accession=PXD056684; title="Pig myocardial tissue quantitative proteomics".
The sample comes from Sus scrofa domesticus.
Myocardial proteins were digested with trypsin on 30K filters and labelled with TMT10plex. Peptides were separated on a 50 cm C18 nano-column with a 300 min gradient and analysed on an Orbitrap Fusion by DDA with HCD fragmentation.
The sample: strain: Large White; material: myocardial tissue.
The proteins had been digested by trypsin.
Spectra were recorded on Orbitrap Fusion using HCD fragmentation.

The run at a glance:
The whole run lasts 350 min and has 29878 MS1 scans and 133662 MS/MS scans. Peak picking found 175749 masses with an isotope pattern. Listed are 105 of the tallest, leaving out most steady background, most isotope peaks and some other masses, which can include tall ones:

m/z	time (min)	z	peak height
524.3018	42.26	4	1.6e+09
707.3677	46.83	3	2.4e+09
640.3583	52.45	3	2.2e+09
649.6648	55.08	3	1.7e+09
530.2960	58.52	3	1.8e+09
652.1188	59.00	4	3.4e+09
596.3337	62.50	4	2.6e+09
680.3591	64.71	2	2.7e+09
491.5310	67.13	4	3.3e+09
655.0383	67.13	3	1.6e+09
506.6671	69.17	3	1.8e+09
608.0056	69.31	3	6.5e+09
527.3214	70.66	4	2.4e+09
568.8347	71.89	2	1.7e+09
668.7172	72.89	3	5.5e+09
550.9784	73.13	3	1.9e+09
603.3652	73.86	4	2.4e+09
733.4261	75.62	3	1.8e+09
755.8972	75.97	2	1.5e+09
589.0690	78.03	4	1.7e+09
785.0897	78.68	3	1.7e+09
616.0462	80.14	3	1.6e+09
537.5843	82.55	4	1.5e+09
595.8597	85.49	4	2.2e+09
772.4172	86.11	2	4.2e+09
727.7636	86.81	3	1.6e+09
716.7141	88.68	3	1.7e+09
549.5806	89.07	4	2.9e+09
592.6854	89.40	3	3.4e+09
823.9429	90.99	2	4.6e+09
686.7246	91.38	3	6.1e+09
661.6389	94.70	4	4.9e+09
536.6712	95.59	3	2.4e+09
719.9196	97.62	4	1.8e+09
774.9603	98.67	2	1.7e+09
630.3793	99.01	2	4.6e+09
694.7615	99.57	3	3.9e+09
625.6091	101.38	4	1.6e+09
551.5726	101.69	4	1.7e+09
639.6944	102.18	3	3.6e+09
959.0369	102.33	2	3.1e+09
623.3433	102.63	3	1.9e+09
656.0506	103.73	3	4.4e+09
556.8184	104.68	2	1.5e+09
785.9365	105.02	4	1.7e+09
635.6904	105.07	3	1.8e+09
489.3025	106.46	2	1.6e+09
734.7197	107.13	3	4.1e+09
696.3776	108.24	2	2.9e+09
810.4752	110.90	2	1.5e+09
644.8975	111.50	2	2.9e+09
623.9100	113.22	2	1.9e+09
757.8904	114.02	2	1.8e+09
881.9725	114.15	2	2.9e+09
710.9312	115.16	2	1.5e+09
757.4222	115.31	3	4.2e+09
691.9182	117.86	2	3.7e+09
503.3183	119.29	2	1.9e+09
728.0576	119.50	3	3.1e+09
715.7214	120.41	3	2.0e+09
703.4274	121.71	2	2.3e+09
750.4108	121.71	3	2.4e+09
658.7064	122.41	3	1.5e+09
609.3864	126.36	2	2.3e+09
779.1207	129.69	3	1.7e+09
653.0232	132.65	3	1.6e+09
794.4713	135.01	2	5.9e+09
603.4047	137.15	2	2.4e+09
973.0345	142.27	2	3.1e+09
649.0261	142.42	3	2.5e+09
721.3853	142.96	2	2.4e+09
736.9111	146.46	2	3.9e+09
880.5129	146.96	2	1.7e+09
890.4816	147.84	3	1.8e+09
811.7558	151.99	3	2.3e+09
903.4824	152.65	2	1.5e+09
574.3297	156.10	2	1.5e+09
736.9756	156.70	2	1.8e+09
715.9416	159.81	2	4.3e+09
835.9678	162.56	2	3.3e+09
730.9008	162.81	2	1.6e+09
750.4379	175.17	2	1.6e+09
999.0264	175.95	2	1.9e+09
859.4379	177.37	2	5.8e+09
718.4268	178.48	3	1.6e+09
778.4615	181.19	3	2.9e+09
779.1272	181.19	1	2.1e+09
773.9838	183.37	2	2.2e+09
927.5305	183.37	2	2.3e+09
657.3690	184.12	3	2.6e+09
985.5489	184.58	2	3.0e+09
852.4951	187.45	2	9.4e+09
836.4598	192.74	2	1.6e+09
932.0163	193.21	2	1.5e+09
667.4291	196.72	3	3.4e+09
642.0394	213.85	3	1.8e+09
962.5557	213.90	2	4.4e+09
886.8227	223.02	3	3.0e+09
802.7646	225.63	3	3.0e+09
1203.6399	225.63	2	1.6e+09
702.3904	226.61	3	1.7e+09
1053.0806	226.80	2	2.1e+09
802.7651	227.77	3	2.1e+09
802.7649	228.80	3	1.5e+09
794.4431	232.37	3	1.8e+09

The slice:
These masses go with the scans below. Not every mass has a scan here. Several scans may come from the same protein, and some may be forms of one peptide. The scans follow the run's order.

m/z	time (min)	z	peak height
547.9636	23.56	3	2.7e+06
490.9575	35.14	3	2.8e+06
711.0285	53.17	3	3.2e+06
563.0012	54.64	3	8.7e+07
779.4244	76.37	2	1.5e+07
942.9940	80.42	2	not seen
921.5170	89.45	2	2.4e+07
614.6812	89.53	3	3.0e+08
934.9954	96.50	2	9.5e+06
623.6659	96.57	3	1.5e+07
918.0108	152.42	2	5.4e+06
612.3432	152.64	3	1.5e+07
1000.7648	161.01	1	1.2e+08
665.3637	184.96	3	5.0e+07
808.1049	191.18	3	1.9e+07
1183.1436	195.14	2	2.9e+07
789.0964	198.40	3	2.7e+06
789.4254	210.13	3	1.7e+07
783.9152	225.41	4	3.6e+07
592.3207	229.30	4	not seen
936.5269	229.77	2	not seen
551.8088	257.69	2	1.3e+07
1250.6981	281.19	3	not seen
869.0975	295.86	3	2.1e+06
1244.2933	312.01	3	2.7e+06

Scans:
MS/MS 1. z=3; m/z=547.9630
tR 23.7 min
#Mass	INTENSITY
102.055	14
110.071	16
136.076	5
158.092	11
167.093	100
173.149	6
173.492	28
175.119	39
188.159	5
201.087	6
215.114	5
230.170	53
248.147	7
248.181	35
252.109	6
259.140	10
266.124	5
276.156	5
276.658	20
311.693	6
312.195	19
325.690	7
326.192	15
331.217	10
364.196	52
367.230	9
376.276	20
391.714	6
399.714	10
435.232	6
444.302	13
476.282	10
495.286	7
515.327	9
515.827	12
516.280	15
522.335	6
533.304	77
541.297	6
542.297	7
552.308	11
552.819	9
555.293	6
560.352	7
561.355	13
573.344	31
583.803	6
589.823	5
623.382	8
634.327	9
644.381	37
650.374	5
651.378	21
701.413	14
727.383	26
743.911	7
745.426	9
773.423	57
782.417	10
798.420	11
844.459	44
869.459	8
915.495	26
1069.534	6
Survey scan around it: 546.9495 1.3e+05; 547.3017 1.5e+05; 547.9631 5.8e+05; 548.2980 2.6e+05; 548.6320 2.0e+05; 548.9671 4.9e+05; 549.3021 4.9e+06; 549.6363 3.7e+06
Labelled peaks: y1 +R = 175.119, y4 +TVT = 476.282, y5 +G = 533.304, y6 +H(+57.02) = 727.383, y6²⁺ = 364.196, y7 +A = 798.420, y7²⁺ = 399.714, y8 +A = 869.459, y8²⁺ = 435.232, y10 +AE = 1069.534, b1 +(+229.16)-T = 331.217, b2 +I = 444.302, b3 +E = 573.344, b4 +A = 644.381, b5 +E = 773.423, b6 +A = 844.459, b7 +A = 915.495, b8²⁺ +H(+57.02) = 555.293, b9²⁺ +G = 583.803, b10²⁺ +T = 634.327, y1-NH3 = 158.092, y2-NH3 = 259.140, y5-NH3 = 516.280, a5 = 745.426, EA internal = 201.087, H(+57.02)G internal = 252.109, AH(+57.02) internal = 266.124, Imm-E = 102.055, Imm-H = 110.071, cleaved tag = 230.170
Likeliest peptide: (+229.16)-TIEAEAAH(+57.02)GTVTR 90%
From: Isocitrate dehydrogenase [NADP], mitochondrial (IDH2, P33198)

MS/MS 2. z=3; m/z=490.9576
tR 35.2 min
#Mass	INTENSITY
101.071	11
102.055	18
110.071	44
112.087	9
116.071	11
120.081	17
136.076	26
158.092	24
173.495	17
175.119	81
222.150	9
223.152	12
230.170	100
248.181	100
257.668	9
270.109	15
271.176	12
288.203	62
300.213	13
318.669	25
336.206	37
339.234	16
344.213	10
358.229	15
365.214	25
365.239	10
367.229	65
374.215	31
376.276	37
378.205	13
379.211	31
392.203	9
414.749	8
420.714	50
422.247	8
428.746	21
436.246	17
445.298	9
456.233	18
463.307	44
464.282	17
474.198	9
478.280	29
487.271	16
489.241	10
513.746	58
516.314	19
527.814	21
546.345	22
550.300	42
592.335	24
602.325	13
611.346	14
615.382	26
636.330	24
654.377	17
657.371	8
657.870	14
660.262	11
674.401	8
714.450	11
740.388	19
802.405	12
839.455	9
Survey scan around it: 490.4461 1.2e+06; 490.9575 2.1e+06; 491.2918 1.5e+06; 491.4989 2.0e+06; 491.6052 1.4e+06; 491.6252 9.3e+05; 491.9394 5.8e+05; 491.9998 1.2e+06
Labelled peaks: y1 +R = 175.119, y2 +L = 288.203, y4 +VE = 516.314, y5 +V = 615.382, y6 +V = 714.450, y7²⁺ +E = 422.247, b1 +(+229.16)-Q = 358.229, b2²⁺ +R = 257.668, b4²⁺ +NE = 379.211, b5²⁺ +V = 428.746, b6²⁺ +V = 478.280, b7²⁺ +V = 527.814, b8²⁺ +E = 592.335, y1-NH3 = 158.092, y2-NH3 = 271.176, b3-NH3 = 611.346, b4-NH3 = 740.388, b5-NH3 = 839.455, Imm-Q = 101.071, Imm-E = 102.055, Imm-R-NH3 = 112.087, cleaved tag = 230.170
Likeliest peptide: (+229.16)-QRNEVVVELR 99%
From: Importin subunit alpha (KPNA4, A0A0B8RSP3)
Looks chimeric with: (+229.16)-GRLDAELDAQR/3 at m/z 491.61, with y3 = 374.215, y4 = 489.241, y5 = 602.325, y7 = 802.405

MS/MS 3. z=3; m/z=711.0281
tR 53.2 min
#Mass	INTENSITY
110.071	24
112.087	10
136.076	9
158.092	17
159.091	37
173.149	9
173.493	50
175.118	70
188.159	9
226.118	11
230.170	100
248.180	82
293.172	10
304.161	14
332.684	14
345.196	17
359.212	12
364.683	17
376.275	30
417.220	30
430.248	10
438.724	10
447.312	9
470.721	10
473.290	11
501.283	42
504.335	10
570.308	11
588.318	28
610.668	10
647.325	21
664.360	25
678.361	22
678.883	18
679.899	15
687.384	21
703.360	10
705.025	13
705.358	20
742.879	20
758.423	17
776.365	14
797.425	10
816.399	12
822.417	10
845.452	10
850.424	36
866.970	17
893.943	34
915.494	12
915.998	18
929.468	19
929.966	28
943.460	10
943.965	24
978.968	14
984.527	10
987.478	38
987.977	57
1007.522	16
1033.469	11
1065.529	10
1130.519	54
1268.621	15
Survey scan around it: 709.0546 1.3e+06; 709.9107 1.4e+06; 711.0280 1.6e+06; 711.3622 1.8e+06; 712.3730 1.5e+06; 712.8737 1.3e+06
Labelled peaks: y1 +R = 175.118, y6 = 647.325, y7 +E = 776.365, y10 +GAE = 1033.469, y11 +P = 1130.519, y18²⁺ = 893.943, b1 +(+229.16)-D = 345.196, b3 +GV = 501.283, b4 +S = 588.318, b5 +V = 687.384, b6 +A = 758.423, b7 +S = 845.452, b12²⁺ = 678.361, b13²⁺ +E = 742.879, b16²⁺ +ASG = 850.424, b17²⁺ +W = 943.460, y1-NH3 = 158.092, y12-H2O = 1268.621, b4-H2O = 570.308, b8-NH3 = 984.527, a3 = 473.290, parent-H2O³⁺ = 705.025, parent-NH3³⁺ = 705.358, PGA internal = 226.118, Imm-R-NH3 = 112.087, Imm-W = 159.091, cleaved tag = 230.170
Likeliest peptide: (+229.16)-DGVSVASRPGAEEASGWAR 99%
From: Small integral membrane protein 1 (Vel blood group) (SMIM1, A0A4X1WA19)

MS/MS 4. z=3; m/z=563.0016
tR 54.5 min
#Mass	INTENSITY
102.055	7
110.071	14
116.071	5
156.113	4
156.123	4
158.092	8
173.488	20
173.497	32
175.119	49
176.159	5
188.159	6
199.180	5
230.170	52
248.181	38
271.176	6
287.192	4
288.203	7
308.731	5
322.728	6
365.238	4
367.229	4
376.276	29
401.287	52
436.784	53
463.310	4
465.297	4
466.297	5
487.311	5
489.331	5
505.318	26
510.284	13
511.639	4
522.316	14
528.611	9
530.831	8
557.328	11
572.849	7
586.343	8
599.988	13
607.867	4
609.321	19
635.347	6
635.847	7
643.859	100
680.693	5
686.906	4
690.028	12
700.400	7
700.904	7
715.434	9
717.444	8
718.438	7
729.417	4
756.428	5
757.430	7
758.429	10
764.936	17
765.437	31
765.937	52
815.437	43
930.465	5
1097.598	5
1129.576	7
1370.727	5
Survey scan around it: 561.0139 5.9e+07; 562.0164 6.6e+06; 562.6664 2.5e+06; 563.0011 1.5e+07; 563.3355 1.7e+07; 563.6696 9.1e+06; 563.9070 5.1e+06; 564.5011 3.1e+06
Labelled peaks: y1 +R = 175.119, y2 +I = 288.203, y3 +L = 401.287, y7 = 815.437, y8 +D = 930.465, y10²⁺ +K(+229.16)L = 700.904, b1 +(+229.16)-G = 287.192, b2²⁺ +K(+229.16) = 322.728, b4²⁺ +LD = 436.784, b5²⁺ +G = 465.297, b6²⁺ +N = 522.316, b7²⁺ +Q = 586.343, b8²⁺ +D = 643.859, b9²⁺ +L = 700.400, y1-NH3 = 158.092, y2-NH3 = 271.176, b8-NH3²⁺ = 635.347, parent-NH3³⁺ = 557.328, cleaved tag = 230.170, b8-NH3²⁺ isotope = 635.847
Likeliest peptide: (+229.16)-GK(+229.16)LDGNQDLIR 99%
From: Isocitrate dehydrogenase [NADP], mitochondrial (IDH2, P33198)

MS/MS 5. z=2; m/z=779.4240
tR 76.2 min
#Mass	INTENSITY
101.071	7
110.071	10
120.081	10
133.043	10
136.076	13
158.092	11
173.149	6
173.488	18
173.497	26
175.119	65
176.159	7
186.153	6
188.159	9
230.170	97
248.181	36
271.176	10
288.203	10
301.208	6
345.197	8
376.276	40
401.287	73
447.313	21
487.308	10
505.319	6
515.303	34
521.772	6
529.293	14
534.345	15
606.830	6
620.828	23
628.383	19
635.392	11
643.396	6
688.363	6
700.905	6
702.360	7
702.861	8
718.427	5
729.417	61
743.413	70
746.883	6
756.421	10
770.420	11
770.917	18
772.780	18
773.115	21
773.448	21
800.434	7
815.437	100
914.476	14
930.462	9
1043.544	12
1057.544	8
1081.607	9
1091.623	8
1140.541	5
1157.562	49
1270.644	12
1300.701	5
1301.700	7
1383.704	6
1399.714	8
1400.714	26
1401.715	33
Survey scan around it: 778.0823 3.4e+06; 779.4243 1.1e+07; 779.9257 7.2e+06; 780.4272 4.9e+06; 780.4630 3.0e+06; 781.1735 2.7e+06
Relative to scan 4, this peptide measures about 129.15 Da lighter. Recurring here: that scan's y1, y2, y3, y7 and y8. Shifted by that mass, divided by the ion's charge: scan 4's b7²⁺ to 521.772.
Labelled peaks: y1 +R = 175.119, y2 +I = 288.203, y3 +L = 401.287, y7 = 815.437, y8 +D = 930.462, y9 +L = 1043.544, b2 +(+229.16)-GK(+100.02) = 515.303, b3 +L = 628.383, b4 +D = 743.413, b5 +G = 800.434, b6 +N = 914.476, b7²⁺ +Q = 521.772, b8 +D = 1157.562, b9 +L = 1270.644, y1-NH3 = 158.092, y2-NH3 = 271.176, b8-NH3 = 1140.541, a2 = 487.308, parent-H2O²⁺ = 770.420, parent-NH3²⁺ = 770.917, Imm-Q = 101.071, cleaved tag = 230.170
Likeliest peptide: (+229.16)-GK(+100.02)LDGNQDLIR 90%
From: Isocitrate dehydrogenase [NADP], mitochondrial (IDH2, P33198)

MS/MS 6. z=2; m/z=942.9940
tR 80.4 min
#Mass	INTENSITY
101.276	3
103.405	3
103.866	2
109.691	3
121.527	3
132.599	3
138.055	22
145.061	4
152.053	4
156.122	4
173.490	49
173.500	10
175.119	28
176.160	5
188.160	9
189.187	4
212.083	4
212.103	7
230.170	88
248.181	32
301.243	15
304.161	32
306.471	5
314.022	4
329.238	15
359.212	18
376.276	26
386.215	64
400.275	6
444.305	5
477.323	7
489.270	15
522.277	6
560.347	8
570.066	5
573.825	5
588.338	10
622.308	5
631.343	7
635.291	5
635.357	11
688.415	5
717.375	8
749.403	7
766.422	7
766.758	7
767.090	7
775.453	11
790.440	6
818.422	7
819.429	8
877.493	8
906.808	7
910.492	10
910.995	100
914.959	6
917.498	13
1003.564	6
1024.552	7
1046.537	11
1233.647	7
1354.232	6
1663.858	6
Labelled peaks: y1 +K(+229.16) = 376.276, y2 +T = 477.323, b1 +(+229.16)-V = 329.238, b2 +C(+57.02) = 489.270, b3 +V = 588.338, b4 +E = 717.375, b5 +T = 818.422, b6 +V = 917.498, b7 +E = 1046.537, y5-CH4SO = 688.415, y6-CH4SO = 775.453, y8-CH4SO = 1003.564, y10-CH4SO = 1233.647, a1 = 301.243, a3 = 560.347, parent-CH4SO²⁺ = 910.995, cleaved tag = 230.170
Likeliest peptide: (+229.16)-VC(+57.02)VETVESGAM(+15.99)TK(+229.16) 99%
From: Isocitrate dehydrogenase [NADP], mitochondrial (IDH2, P33198)

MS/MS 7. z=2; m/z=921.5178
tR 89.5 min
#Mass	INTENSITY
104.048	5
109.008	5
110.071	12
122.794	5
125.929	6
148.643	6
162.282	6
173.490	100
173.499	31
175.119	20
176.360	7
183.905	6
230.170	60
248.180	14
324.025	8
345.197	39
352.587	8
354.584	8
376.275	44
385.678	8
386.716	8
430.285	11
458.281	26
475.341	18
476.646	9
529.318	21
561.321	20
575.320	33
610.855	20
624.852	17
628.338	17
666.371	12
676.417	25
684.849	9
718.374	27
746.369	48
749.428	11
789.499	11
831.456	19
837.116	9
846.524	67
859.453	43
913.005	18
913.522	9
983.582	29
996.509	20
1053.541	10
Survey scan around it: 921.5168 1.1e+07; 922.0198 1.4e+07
Labelled peaks: y1 +K(+229.16) = 376.275, y2 +V = 475.341, y4 +SN = 676.417, y5 +L = 789.499, y6 +G = 846.524, y7 +H = 983.582, y12²⁺ = 749.428, b1 +(+229.16)-D = 345.197, b2 +L = 458.281, b3 +A = 529.318, b5 +GC(+57.02) = 746.369, b6 +I = 859.453, b7 +H = 996.509, b8 +G = 1053.541, a2 = 430.285, a5 = 718.374, a6 = 831.456, parent-NH3²⁺ = 913.005, Imm-H = 110.071, cleaved tag = 230.170
Likeliest peptide: (+229.16)-DLAGC(+57.02)IHGLSNVK(+229.16) 99%
From: Isocitrate dehydrogenase [NADP], mitochondrial (IDH2, P33198)

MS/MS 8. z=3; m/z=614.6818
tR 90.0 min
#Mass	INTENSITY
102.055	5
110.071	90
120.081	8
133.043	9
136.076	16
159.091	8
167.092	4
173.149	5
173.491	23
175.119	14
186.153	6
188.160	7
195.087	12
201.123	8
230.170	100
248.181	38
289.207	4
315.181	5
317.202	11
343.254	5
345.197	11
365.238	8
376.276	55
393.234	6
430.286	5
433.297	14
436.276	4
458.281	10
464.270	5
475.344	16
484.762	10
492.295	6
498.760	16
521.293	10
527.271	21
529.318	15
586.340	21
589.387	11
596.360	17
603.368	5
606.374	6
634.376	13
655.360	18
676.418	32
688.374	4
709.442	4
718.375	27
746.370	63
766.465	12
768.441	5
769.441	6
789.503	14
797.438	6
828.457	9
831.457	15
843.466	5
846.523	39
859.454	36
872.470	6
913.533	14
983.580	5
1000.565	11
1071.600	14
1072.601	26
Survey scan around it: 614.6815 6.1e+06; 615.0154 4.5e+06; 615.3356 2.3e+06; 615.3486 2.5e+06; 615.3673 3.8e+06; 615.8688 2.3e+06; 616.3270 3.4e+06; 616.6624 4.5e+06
Same neutral mass as scan 7, at another charge. Recurring here: that scan's b5, b6, y1, y2, y4, y5, y6 and y7.
Labelled peaks: y1 +K(+229.16) = 376.276, y2 +V = 475.344, y3 +N = 589.387, y4 +S = 676.418, y5 +L = 789.503, y6 +G = 846.523, y7 +H = 983.580, y7²⁺ = 492.295, b1 +(+229.16)-D = 345.197, b2 +L = 458.281, b3 +A = 529.318, b4 +G = 586.340, b5 +C(+57.02) = 746.370, b6 +I = 859.454, b7²⁺ +H = 498.760, b8²⁺ +G = 527.271, a1 = 317.202, a2 = 430.286, a5 = 718.375, a6 = 831.457, HG-CO internal = 167.092, HG internal = 195.087, LS internal = 201.123, Imm-H = 110.071, Imm-C(cam) = 133.043, cleaved tag = 230.170
Likeliest peptide: (+229.16)-DLAGC(+57.02)IHGLSNVK(+229.16) 99%
From: Isocitrate dehydrogenase [NADP], mitochondrial (IDH2, P33198)

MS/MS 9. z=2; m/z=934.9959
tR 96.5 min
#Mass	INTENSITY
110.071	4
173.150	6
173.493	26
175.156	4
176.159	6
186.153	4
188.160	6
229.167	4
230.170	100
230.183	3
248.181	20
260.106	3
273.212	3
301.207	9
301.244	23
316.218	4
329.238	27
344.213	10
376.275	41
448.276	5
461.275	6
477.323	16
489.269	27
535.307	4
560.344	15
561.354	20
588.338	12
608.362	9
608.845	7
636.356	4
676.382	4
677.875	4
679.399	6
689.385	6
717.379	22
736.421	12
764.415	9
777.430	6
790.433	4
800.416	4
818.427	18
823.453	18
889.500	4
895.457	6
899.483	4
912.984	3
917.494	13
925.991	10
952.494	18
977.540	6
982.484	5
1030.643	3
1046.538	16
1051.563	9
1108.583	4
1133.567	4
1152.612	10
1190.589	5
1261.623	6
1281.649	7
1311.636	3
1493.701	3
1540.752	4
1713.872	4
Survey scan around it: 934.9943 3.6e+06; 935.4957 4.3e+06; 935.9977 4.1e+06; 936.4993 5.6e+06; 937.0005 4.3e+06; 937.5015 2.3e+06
Compared with scan 6, this peptide measures about 16.00 Da lighter. Recurring here: that scan's b2, b3, b4, b5, b6, b7, y1 and y2.
Labelled peaks: y1 +K(+229.16) = 376.275, y2 +T = 477.323, y3 +M = 608.362, y4 +A = 679.399, y5 +G = 736.421, y6 +S = 823.453, y7 +E = 952.494, y8 +V = 1051.563, y9 +T = 1152.612, y10 +E = 1281.649, y12 +C(+57.02)V = 1540.752, b1 +(+229.16)-V = 329.238, b2 +C(+57.02) = 489.269, b3 +V = 588.338, b4 +E = 717.379, b5 +T = 818.427, b6 +V = 917.494, b7 +E = 1046.538, b8 +S = 1133.567, b9 +G = 1190.589, b10 +A = 1261.623, b5-H2O = 800.416, b6-H2O = 899.483, a1 = 301.244, a2 = 461.275, a3 = 560.344, a4 = 689.385, a5 = 790.433, a6 = 889.500, parent-H2O²⁺ = 925.991, C(+57.02)V internal = 260.106, cleaved tag = 230.170
Likeliest peptide: (+229.16)-VC(+57.02)VETVESGAMTK(+229.16) 99%
From: Isocitrate dehydrogenase [NADP], mitochondrial (IDH2, P33198)

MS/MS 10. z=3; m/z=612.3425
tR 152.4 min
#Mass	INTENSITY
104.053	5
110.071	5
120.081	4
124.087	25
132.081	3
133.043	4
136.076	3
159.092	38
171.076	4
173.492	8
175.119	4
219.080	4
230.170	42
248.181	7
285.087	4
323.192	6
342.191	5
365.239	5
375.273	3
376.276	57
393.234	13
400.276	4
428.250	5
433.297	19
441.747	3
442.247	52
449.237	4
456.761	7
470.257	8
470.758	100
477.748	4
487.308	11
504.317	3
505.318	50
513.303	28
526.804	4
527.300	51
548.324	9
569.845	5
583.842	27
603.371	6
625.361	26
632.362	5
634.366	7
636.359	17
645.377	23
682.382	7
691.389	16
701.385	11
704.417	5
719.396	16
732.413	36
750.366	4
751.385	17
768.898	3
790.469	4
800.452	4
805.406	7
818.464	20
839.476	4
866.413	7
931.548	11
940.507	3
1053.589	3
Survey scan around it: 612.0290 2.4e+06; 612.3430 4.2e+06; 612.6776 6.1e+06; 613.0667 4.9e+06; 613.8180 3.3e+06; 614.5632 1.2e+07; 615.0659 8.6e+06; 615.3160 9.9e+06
Labelled peaks: y1 +K(+229.16) = 376.276, y2 +G = 433.297, y3 +D = 548.324, y4 +P = 645.377, y4²⁺ = 323.192, y5 +C(+57.02) = 805.406, b2 +(+229.16)-GL = 400.276, b4 +MT = 632.362, b5 +S = 719.396, b6 +V = 818.464, b7 +L = 931.548, b3-H2O = 513.303, b5-H2O = 701.385, b6-H2O = 800.452, a6 = 790.469, Imm-M = 104.053, Imm-C(cam) = 133.043, cleaved tag = 230.170
Likeliest peptide: (+229.16)-GLMTSVLVC(+57.02)PDGK(+229.16) 99%
From: Isocitrate dehydrogenase [NADP], mitochondrial (IDH2, P33198)

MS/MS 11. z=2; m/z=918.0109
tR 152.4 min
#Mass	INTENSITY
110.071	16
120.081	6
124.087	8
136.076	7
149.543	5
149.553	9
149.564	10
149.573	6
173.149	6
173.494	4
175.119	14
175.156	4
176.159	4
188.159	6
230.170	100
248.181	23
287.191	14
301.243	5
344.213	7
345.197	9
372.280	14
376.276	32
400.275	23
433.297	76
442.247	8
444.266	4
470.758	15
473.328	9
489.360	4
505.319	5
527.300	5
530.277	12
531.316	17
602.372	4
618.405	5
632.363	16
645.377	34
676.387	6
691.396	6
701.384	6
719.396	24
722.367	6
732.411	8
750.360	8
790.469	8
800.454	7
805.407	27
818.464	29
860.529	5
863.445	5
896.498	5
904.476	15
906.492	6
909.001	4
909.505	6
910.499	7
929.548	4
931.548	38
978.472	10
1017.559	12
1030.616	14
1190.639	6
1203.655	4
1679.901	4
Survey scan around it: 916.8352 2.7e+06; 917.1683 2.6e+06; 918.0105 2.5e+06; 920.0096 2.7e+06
Same neutral mass as scan 10, in a different charge state and at about the same time. The peaks in common include that scan's b4, b5, b6, b7, y1, y2, y4 and y5.
Labelled peaks: y1 +K(+229.16) = 376.276, y2 +G = 433.297, y4 +PD = 645.377, y5 +C(+57.02) = 805.407, y6 +V = 904.476, y7 +L = 1017.559, y9 +SV = 1203.655, b1 +(+229.16)-G = 287.191, b2 +L = 400.275, b3 +M = 531.316, b4 +T = 632.363, b5 +S = 719.396, b6 +V = 818.464, b7 +L = 931.548, b8 +V = 1030.616, b9 +C(+57.02) = 1190.639, b5-H2O = 701.384, b6-H2O = 800.454, a2 = 372.280, a5 = 691.396, a6 = 790.469, parent-H2O²⁺ = 909.001, parent-NH3²⁺ = 909.505, cleaved tag = 230.170
Likeliest peptide: (+229.16)-GLMTSVLVC(+57.02)PDGK(+229.16) 99%
From: Isocitrate dehydrogenase [NADP], mitochondrial (IDH2, P33198)

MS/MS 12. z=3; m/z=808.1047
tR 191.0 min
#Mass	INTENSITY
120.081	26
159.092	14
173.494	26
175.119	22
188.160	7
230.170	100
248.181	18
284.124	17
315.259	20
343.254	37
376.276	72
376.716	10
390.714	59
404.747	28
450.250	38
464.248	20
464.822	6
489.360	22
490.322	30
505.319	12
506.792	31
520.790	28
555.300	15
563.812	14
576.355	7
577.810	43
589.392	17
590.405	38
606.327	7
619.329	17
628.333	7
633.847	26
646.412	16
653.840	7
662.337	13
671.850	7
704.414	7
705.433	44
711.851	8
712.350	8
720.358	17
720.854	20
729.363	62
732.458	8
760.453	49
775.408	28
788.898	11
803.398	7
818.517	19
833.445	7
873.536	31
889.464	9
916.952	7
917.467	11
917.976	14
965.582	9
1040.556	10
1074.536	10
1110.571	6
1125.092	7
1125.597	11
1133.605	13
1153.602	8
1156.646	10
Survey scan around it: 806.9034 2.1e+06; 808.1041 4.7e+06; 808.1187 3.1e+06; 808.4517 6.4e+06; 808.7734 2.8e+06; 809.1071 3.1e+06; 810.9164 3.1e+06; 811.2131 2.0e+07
Labelled peaks: y1 +K(+229.16) = 376.276, y2 +I = 489.360, y3 +T = 590.405, y4 +D = 705.433, y5 +L = 818.517, y6 +F = 965.582, b1 +(+229.16)-L = 343.254, b4²⁺ +NEH(+57.02) = 390.714, b5²⁺ +F = 464.248, b6²⁺ +L = 520.790, b7²⁺ +N = 577.810, b8²⁺ +T = 628.333, b9²⁺ +S = 671.850, b10²⁺ +D = 729.363, b13²⁺ +FLD = 916.952, b8-H2O²⁺ = 619.329, b10-H2O²⁺ = 720.358, b10-NH3²⁺ = 720.854, a1 = 315.259, Imm-F = 120.081, cleaved tag = 230.170
Likeliest peptide: (+229.16)-LNEH(+57.02)FLNTSDFLDTIK(+229.16) 70%
From: Isocitrate dehydrogenase [NADP], mitochondrial (IDH2, P33198), if the peptide is right

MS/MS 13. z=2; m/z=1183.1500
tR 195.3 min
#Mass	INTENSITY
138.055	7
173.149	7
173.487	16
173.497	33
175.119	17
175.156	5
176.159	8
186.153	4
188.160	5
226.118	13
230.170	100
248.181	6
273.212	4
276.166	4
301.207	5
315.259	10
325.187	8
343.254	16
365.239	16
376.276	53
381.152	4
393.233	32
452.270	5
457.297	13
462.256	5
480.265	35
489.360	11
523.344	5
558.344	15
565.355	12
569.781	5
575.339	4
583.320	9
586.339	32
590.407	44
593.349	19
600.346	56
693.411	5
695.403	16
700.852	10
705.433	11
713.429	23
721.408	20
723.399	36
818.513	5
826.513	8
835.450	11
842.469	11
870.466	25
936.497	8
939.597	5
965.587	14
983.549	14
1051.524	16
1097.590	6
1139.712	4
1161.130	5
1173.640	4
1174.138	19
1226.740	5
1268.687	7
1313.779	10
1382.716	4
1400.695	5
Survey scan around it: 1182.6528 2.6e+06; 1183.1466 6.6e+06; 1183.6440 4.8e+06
Labelled peaks: y1 +K(+229.16) = 376.276, y2 +I = 489.360, y3 +T = 590.407, y4 +D = 705.433, y5 +L = 818.513, y6 +F = 965.587, y9 +TSD = 1268.687, b1 +(+229.16)-L = 343.254, b2 +N = 457.297, b3 +E = 586.339, b4 +H = 723.399, b5 +F = 870.466, b6 +L = 983.549, b7 +N = 1097.590, b10 +TSD = 1400.695, b10²⁺ = 700.852, a1 = 315.259, a3 = 558.344, a4 = 695.403, a5 = 842.469, parent-H2O²⁺ = 1174.138, NEH internal = 381.152, cleaved tag = 230.170
Likeliest peptide: (+229.16)-LNEHFLNTSDFLDTIK(+229.16) 90%
From: Isocitrate dehydrogenase [NADP], mitochondrial (IDH2, P33198)
Looks chimeric with: (+229.16)-YSIQNTDSSSLLIIPQVTR/2 at m/z 1182.65, with y1 = 175.119, y2 = 276.166, b2 = 480.265, b3 = 593.349, y5 = 600.346, y6 = 713.429, b4 = 721.408, y7 = 826.513, b5 = 835.450, b6 = 936.497, y8 = 939.597, b7 = 1051.524, y10 = 1139.712, y11 = 1226.740, y12 = 1313.779

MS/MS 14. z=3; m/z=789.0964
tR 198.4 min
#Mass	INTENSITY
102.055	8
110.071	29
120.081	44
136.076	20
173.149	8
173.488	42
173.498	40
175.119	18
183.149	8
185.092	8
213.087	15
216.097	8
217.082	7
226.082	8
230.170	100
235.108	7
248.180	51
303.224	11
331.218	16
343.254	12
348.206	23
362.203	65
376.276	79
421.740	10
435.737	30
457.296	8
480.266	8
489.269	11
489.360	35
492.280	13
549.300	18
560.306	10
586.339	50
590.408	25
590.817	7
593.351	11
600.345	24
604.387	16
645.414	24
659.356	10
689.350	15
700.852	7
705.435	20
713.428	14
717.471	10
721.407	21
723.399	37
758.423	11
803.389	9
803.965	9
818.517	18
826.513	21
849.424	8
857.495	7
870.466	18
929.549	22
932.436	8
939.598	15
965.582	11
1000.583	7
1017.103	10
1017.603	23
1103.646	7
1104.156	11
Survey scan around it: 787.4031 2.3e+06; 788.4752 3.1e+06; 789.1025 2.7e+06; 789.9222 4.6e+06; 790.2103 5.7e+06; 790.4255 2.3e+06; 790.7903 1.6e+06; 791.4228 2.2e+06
Same neutral mass as scan 13, at another charge, but 3 min later. Recurring here: that scan's b5, b10²⁺, y1, y2, y3, y4, y5 and y6.
Labelled peaks: y1 +K(+229.16) = 376.276, y2 +I = 489.360, y3 +T = 590.408, y4 +D = 705.435, y5 +L = 818.517, y6 +F = 965.582, b1 +(+229.16)-L = 343.254, b2 +N = 457.296, b3 +E = 586.339, b4 +H = 723.399, b4²⁺ = 362.203, b5 +F = 870.466, b5²⁺ = 435.737, b6²⁺ +L = 492.280, b7²⁺ +N = 549.300, b10²⁺ +TSD = 700.852, b8-H2O²⁺ = 590.817, NT internal = 216.097, DT internal = 217.082, Imm-E = 102.055, Imm-H = 110.071, Imm-F = 120.081, cleaved tag = 230.170
Likeliest peptide: (+229.16)-LNEHFLNTSDFLDTIK(+229.16) 99%
From: Isocitrate dehydrogenase [NADP], mitochondrial (IDH2, P33198)

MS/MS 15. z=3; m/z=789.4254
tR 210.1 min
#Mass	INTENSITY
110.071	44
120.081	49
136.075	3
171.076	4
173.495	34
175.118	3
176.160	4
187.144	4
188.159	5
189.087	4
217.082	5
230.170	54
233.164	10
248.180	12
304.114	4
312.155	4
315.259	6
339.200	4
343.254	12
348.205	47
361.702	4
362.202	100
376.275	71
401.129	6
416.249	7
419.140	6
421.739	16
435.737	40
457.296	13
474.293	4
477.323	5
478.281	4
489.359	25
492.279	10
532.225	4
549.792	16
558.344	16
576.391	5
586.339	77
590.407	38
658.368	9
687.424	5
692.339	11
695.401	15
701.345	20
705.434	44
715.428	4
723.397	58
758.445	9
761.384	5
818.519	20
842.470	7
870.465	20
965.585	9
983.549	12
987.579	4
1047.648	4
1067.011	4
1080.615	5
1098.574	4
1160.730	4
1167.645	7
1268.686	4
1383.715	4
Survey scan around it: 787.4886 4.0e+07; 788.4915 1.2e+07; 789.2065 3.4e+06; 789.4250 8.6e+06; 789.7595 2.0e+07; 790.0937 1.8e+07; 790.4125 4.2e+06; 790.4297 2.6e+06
Compared with scan 13, the neutral mass is about 0.97 Da heavier. Recurring here: scan 13's b6, y1, y2, y3, y4, y5, y6 and y9. Shifted by that mass, divided by the ion's charge: that scan's b7 to 1098.574, b10²⁺ to 701.345.
Labelled peaks: y1 +K(+229.16) = 376.275, y2 +I = 489.359, y3 +T = 590.407, y4 +D = 705.434, y5 +L = 818.519, y6 +F = 965.585, y7 +D = 1080.615, y8 +S = 1167.645, y9 +T = 1268.686, y10 +N(+0.98) = 1383.715, b1 +(+229.16)-L = 343.254, b2 +N = 457.296, b3 +E = 586.339, b4 +H = 723.397, b4²⁺ = 362.202, b5 +F = 870.465, b5²⁺ = 435.737, b6 +L = 983.549, b6²⁺ = 492.279, b7 +N(+0.98) = 1098.574, b7²⁺ = 549.792, b10²⁺ +TSD = 701.345, y4-H2O = 687.424, y6-H2O²⁺ = 474.293, b10-H2O²⁺ = 692.339, a1 = 315.259, a3 = 558.344, a4 = 695.401, a5 = 842.470, TS-H2O internal = 171.076, TS internal = 189.087, N(+0.98)T internal = 217.082, N(+0.98)TS internal = 304.114, N(+0.98)TSD internal = 419.140, Imm-H = 110.071, Imm-F = 120.081, cleaved tag = 230.170
Likeliest peptide: (+229.16)-LNEHFLN(+0.98)TSDFLDTIK(+229.16) 99%
From: Isocitrate dehydrogenase [NADP], mitochondrial (IDH2, P33198)

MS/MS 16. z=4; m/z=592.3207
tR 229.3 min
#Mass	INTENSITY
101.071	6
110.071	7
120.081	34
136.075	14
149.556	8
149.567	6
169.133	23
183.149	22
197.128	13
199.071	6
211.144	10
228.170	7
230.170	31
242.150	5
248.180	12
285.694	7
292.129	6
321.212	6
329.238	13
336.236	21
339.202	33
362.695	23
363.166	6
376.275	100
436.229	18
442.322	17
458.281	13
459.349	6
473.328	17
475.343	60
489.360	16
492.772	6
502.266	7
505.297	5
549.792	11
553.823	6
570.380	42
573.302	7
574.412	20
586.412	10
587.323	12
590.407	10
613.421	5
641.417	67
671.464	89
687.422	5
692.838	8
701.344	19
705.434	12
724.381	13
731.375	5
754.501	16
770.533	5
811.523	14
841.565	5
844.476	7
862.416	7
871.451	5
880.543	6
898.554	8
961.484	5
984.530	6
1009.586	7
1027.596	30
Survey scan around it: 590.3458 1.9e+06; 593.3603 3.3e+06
The same neutral mass as scan 15, in a different charge state, but 19 min later. A modification may sit on another residue here, which would move the fragments between the two sites. The peaks in common include scan 15's b7²⁺, b10²⁺, y1, y2, y3 and y4.
Labelled peaks: y1 +K(+229.16) = 376.275, y2 +I = 489.360, y3 +T = 590.407, y4 +D = 705.434, b2 +(+229.16)-LN(+0.98) = 458.281, b3 +E = 587.323, b4 +H = 724.381, b4²⁺ = 362.695, b5 +F = 871.451, b5²⁺ = 436.229, b6 +L = 984.530, b6²⁺ = 492.772, b7²⁺ +N = 549.792, b10²⁺ +TSD = 701.344, y4-H2O = 687.422, b10-NH3²⁺ = 692.838, Imm-H = 110.071, Imm-F = 120.081, cleaved tag = 230.170
Likeliest peptide: (+229.16)-LN(+0.98)EHFLNTSDFLDTIK(+229.16) 98%
From: Isocitrate dehydrogenase [NADP], mitochondrial (IDH2, P33198)

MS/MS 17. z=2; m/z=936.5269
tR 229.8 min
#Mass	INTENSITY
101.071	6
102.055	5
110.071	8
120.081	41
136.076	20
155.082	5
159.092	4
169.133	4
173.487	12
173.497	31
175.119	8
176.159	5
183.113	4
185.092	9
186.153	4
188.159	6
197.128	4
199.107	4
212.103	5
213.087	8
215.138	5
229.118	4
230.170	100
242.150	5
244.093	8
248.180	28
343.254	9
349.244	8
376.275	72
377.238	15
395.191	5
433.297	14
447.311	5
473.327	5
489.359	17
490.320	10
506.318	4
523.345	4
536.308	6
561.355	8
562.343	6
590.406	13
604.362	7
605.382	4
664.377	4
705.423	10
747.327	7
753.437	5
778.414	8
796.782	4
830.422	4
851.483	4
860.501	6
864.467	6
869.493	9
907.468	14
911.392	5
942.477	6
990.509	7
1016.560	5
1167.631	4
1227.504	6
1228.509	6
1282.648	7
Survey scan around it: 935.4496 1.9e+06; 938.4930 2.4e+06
Relative to scan 14, this peptide measures about 493.23 Da lighter. Recurring here: that scan's y1, y2 and y3. Moved by the same mass: that scan's b5 to 377.238 (b1 here).
Labelled peaks: y1 +K(+229.16) = 376.275, y2 +I = 489.359, y3 +T = 590.406, b1 +(+229.16)-F = 377.238, b2 +L = 490.320, b3 +N = 604.362, b6 +TSD = 907.468, b8 +FL = 1167.631, b9 +D = 1282.648, a1 = 349.244, Imm-F = 120.081, cleaved tag = 230.170
Likeliest peptide: (+229.16)-FLNTSDFLDTIK(+229.16) 99%
From: Isocitrate dehydrogenase [NADP], mitochondrial (IDH2, P33198)

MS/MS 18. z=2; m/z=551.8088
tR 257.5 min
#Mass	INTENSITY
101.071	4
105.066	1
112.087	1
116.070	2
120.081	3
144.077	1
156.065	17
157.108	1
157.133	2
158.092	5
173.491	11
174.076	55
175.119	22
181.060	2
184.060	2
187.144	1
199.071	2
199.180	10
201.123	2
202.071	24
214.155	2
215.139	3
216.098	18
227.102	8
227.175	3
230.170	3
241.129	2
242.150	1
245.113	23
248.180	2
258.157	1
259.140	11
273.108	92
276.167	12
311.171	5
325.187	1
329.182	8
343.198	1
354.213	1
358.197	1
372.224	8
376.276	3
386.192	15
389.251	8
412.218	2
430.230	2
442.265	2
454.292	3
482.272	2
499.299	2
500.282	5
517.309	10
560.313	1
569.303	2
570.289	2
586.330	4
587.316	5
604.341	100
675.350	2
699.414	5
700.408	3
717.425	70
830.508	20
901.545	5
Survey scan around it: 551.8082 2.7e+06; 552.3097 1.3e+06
Labelled peaks: y1 +R = 175.119, y2 +T = 276.167, y5 +LQS = 604.341, y6 +L = 717.425, y7 +L = 830.508, b2 +(+42.01)-TE = 273.108, b3 +L = 386.192, y1-H2O = 157.108, y1-NH3 = 158.092, y2-H2O = 258.157, y2-NH3 = 259.140, y5-H2O = 586.330, y5-NH3 = 587.316, y6-H2O = 699.414, a1 = 116.070, a2 = 245.113, a3 = 358.197, LL-CO internal = 199.180, LQ-CO internal = 214.155, QS internal = 216.098, LL internal = 227.175, LQ internal = 242.150, LQS-H2O internal = 311.171, LQS internal = 329.182, LQST internal = 430.230, LLQS internal = 442.265, Imm-Q = 101.071, Imm-R-NH3 = 112.087
Likeliest peptide: (+42.01)-TELLLQSTR 60% / (+42.01)-TLELLQSTR 15%

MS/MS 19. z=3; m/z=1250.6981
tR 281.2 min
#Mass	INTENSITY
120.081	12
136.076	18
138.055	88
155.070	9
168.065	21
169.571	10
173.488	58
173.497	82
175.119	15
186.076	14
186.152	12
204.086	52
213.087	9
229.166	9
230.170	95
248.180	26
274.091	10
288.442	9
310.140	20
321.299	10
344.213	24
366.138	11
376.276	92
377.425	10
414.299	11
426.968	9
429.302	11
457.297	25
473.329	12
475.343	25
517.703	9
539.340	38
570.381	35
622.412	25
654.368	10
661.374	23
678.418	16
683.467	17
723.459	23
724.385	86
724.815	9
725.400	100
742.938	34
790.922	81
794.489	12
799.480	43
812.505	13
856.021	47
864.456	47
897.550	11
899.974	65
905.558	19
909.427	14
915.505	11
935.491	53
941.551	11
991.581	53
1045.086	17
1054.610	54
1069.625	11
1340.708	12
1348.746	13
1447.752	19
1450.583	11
Labelled peaks: y1 +K(+229.16) = 376.276, y2 +V = 475.343, y3 +F = 622.412, y4 +T = 723.459, y5 +A = 794.489, y7 +PY = 1054.610, b1 +(+229.16)-N = 344.213, b2 +I = 457.297, b3 +I = 570.381, b4 +L = 683.467, b5 +E = 812.505, b6 +E = 941.551, b8²⁺ +GK(+229.16) = 678.418, b9²⁺ +E = 742.938, b10²⁺ +I = 799.480, b11²⁺ +L = 856.021, b12²⁺ +V = 905.558, b14²⁺ +GD = 991.581, b16²⁺ +VG = 1069.625, b21²⁺ = 1348.746, a2 = 429.302, Imm-F = 120.081, Imm-Y = 136.076, cleaved tag = 230.170
Likeliest peptide: (+229.16)-NIILEEGK(+229.16)EILVGDVGQTVDDPYATFVK(+229.16) 99%
From: Cofilin-1 (CFL1, P10668)

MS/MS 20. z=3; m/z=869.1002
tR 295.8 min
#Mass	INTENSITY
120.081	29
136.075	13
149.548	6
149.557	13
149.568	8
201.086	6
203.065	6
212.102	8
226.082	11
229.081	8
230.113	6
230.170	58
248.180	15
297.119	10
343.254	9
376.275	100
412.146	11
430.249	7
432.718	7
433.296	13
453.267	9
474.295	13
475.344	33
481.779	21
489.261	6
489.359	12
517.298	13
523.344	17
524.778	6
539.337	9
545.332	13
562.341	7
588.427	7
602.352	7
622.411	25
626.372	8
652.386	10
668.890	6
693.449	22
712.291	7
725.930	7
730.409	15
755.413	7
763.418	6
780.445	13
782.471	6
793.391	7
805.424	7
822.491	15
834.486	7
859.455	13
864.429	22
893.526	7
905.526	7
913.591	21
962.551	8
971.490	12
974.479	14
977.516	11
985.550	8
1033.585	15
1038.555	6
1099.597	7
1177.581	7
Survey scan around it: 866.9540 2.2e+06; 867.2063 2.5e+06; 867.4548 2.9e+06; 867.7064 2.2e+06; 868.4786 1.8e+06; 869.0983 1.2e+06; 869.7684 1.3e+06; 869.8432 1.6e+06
Labelled peaks: none made
Likeliest peptide: no peptide assigned

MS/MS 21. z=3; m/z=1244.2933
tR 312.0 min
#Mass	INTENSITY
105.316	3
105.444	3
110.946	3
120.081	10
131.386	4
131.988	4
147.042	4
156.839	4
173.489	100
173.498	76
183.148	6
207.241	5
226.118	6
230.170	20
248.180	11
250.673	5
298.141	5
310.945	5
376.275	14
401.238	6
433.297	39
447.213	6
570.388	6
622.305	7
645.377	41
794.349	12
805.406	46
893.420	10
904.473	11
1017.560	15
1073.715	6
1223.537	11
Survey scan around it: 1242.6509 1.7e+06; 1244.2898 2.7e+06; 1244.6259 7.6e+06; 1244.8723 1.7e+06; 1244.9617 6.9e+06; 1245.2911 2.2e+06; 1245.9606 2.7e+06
Against scan 11, this peptide measures about 1895.85 Da heavier. Recurring here: that scan's y1, y2, y4, y5, y6 and y7.
Labelled peaks: y1 +K(+229.16) = 376.275, y2 +G = 433.297, y4 +PD = 645.377, y5 +C(+57.02) = 805.406, y6 +V = 904.473, y7 +L = 1017.560, b3 +(+229.16)-NYD = 622.305, b5 +GD = 794.349, b6 +V = 893.420, b9 +QSD = 1223.537, TSVL internal = 401.238, Imm-F = 120.081, cleaved tag = 230.170
Likeliest peptide: (+229.16)-NYDGDVQSDILAQGFGSLGLM(+15.99)TSVLVC(+57.02)PDGK(+229.16) 90%
From: Isocitrate dehydrogenase [NADP], mitochondrial (IDH2, P33198)

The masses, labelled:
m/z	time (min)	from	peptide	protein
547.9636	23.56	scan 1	(+229.16)-TIEAEAAH(+57.02)GTVTR	IDH2
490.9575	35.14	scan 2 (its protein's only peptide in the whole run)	(+229.16)-QRNEVVVELR	KPNA4 (rests on one peptide)
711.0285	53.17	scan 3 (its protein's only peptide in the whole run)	(+229.16)-DGVSVASRPGAEEASGWAR	SMIM1 (rests on one peptide)
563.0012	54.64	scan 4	(+229.16)-GK(+229.16)LDGNQDLIR	IDH2
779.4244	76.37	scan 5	(+229.16)-GK(+100.02)LDGNQDLIR	IDH2
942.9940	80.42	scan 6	(+229.16)-VC(+57.02)VETVESGAM(+15.99)TK(+229.16)	IDH2
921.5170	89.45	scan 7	(+229.16)-DLAGC(+57.02)IHGLSNVK(+229.16)	IDH2
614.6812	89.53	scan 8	(+229.16)-DLAGC(+57.02)IHGLSNVK(+229.16)	IDH2
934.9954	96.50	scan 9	(+229.16)-VC(+57.02)VETVESGAMTK(+229.16)	IDH2
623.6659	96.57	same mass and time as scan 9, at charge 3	(+229.16)-VC(+57.02)VETVESGAMTK(+229.16)	IDH2
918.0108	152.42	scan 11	(+229.16)-GLMTSVLVC(+57.02)PDGK(+229.16)	IDH2
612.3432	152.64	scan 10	(+229.16)-GLMTSVLVC(+57.02)PDGK(+229.16)	IDH2
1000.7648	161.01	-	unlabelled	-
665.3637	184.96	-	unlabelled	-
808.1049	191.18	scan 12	(+229.16)-LNEH(+57.02)FLNTSDFLDTIK(+229.16) (uncertain)	IDH2, if the peptide is right
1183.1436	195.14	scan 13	(+229.16)-LNEHFLNTSDFLDTIK(+229.16)	IDH2
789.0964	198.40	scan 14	(+229.16)-LNEHFLNTSDFLDTIK(+229.16)	IDH2
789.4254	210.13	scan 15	(+229.16)-LNEHFLN(+0.98)TSDFLDTIK(+229.16)	IDH2
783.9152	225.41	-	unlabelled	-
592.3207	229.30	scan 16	(+229.16)-LN(+0.98)EHFLNTSDFLDTIK(+229.16)	IDH2
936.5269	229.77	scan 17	(+229.16)-FLNTSDFLDTIK(+229.16)	IDH2
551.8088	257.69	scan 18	(+42.01)-TELLLQSTR (uncertain)	-
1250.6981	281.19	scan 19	(+229.16)-NIILEEGK(+229.16)EILVGDVGQTVDDPYATFVK(+229.16)	CFL1
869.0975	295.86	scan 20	unlabelled	-
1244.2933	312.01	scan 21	(+229.16)-NYDGDVQSDILAQGFGSLGLM(+15.99)TSVLVC(+57.02)PDGK(+229.16)	IDH2

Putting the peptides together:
- Scans 1, 4, 5, 6, 7, 8, 9, 10, 11, 13, 14, 15, 16, 17 and 21: 8 peptides of Isocitrate dehydrogenase [NADP], mitochondrial (IDH2, P33198). These scans cover residues 279-322, 352-362 and 370-411 of its 421 residues. Scan 12 may belong here too.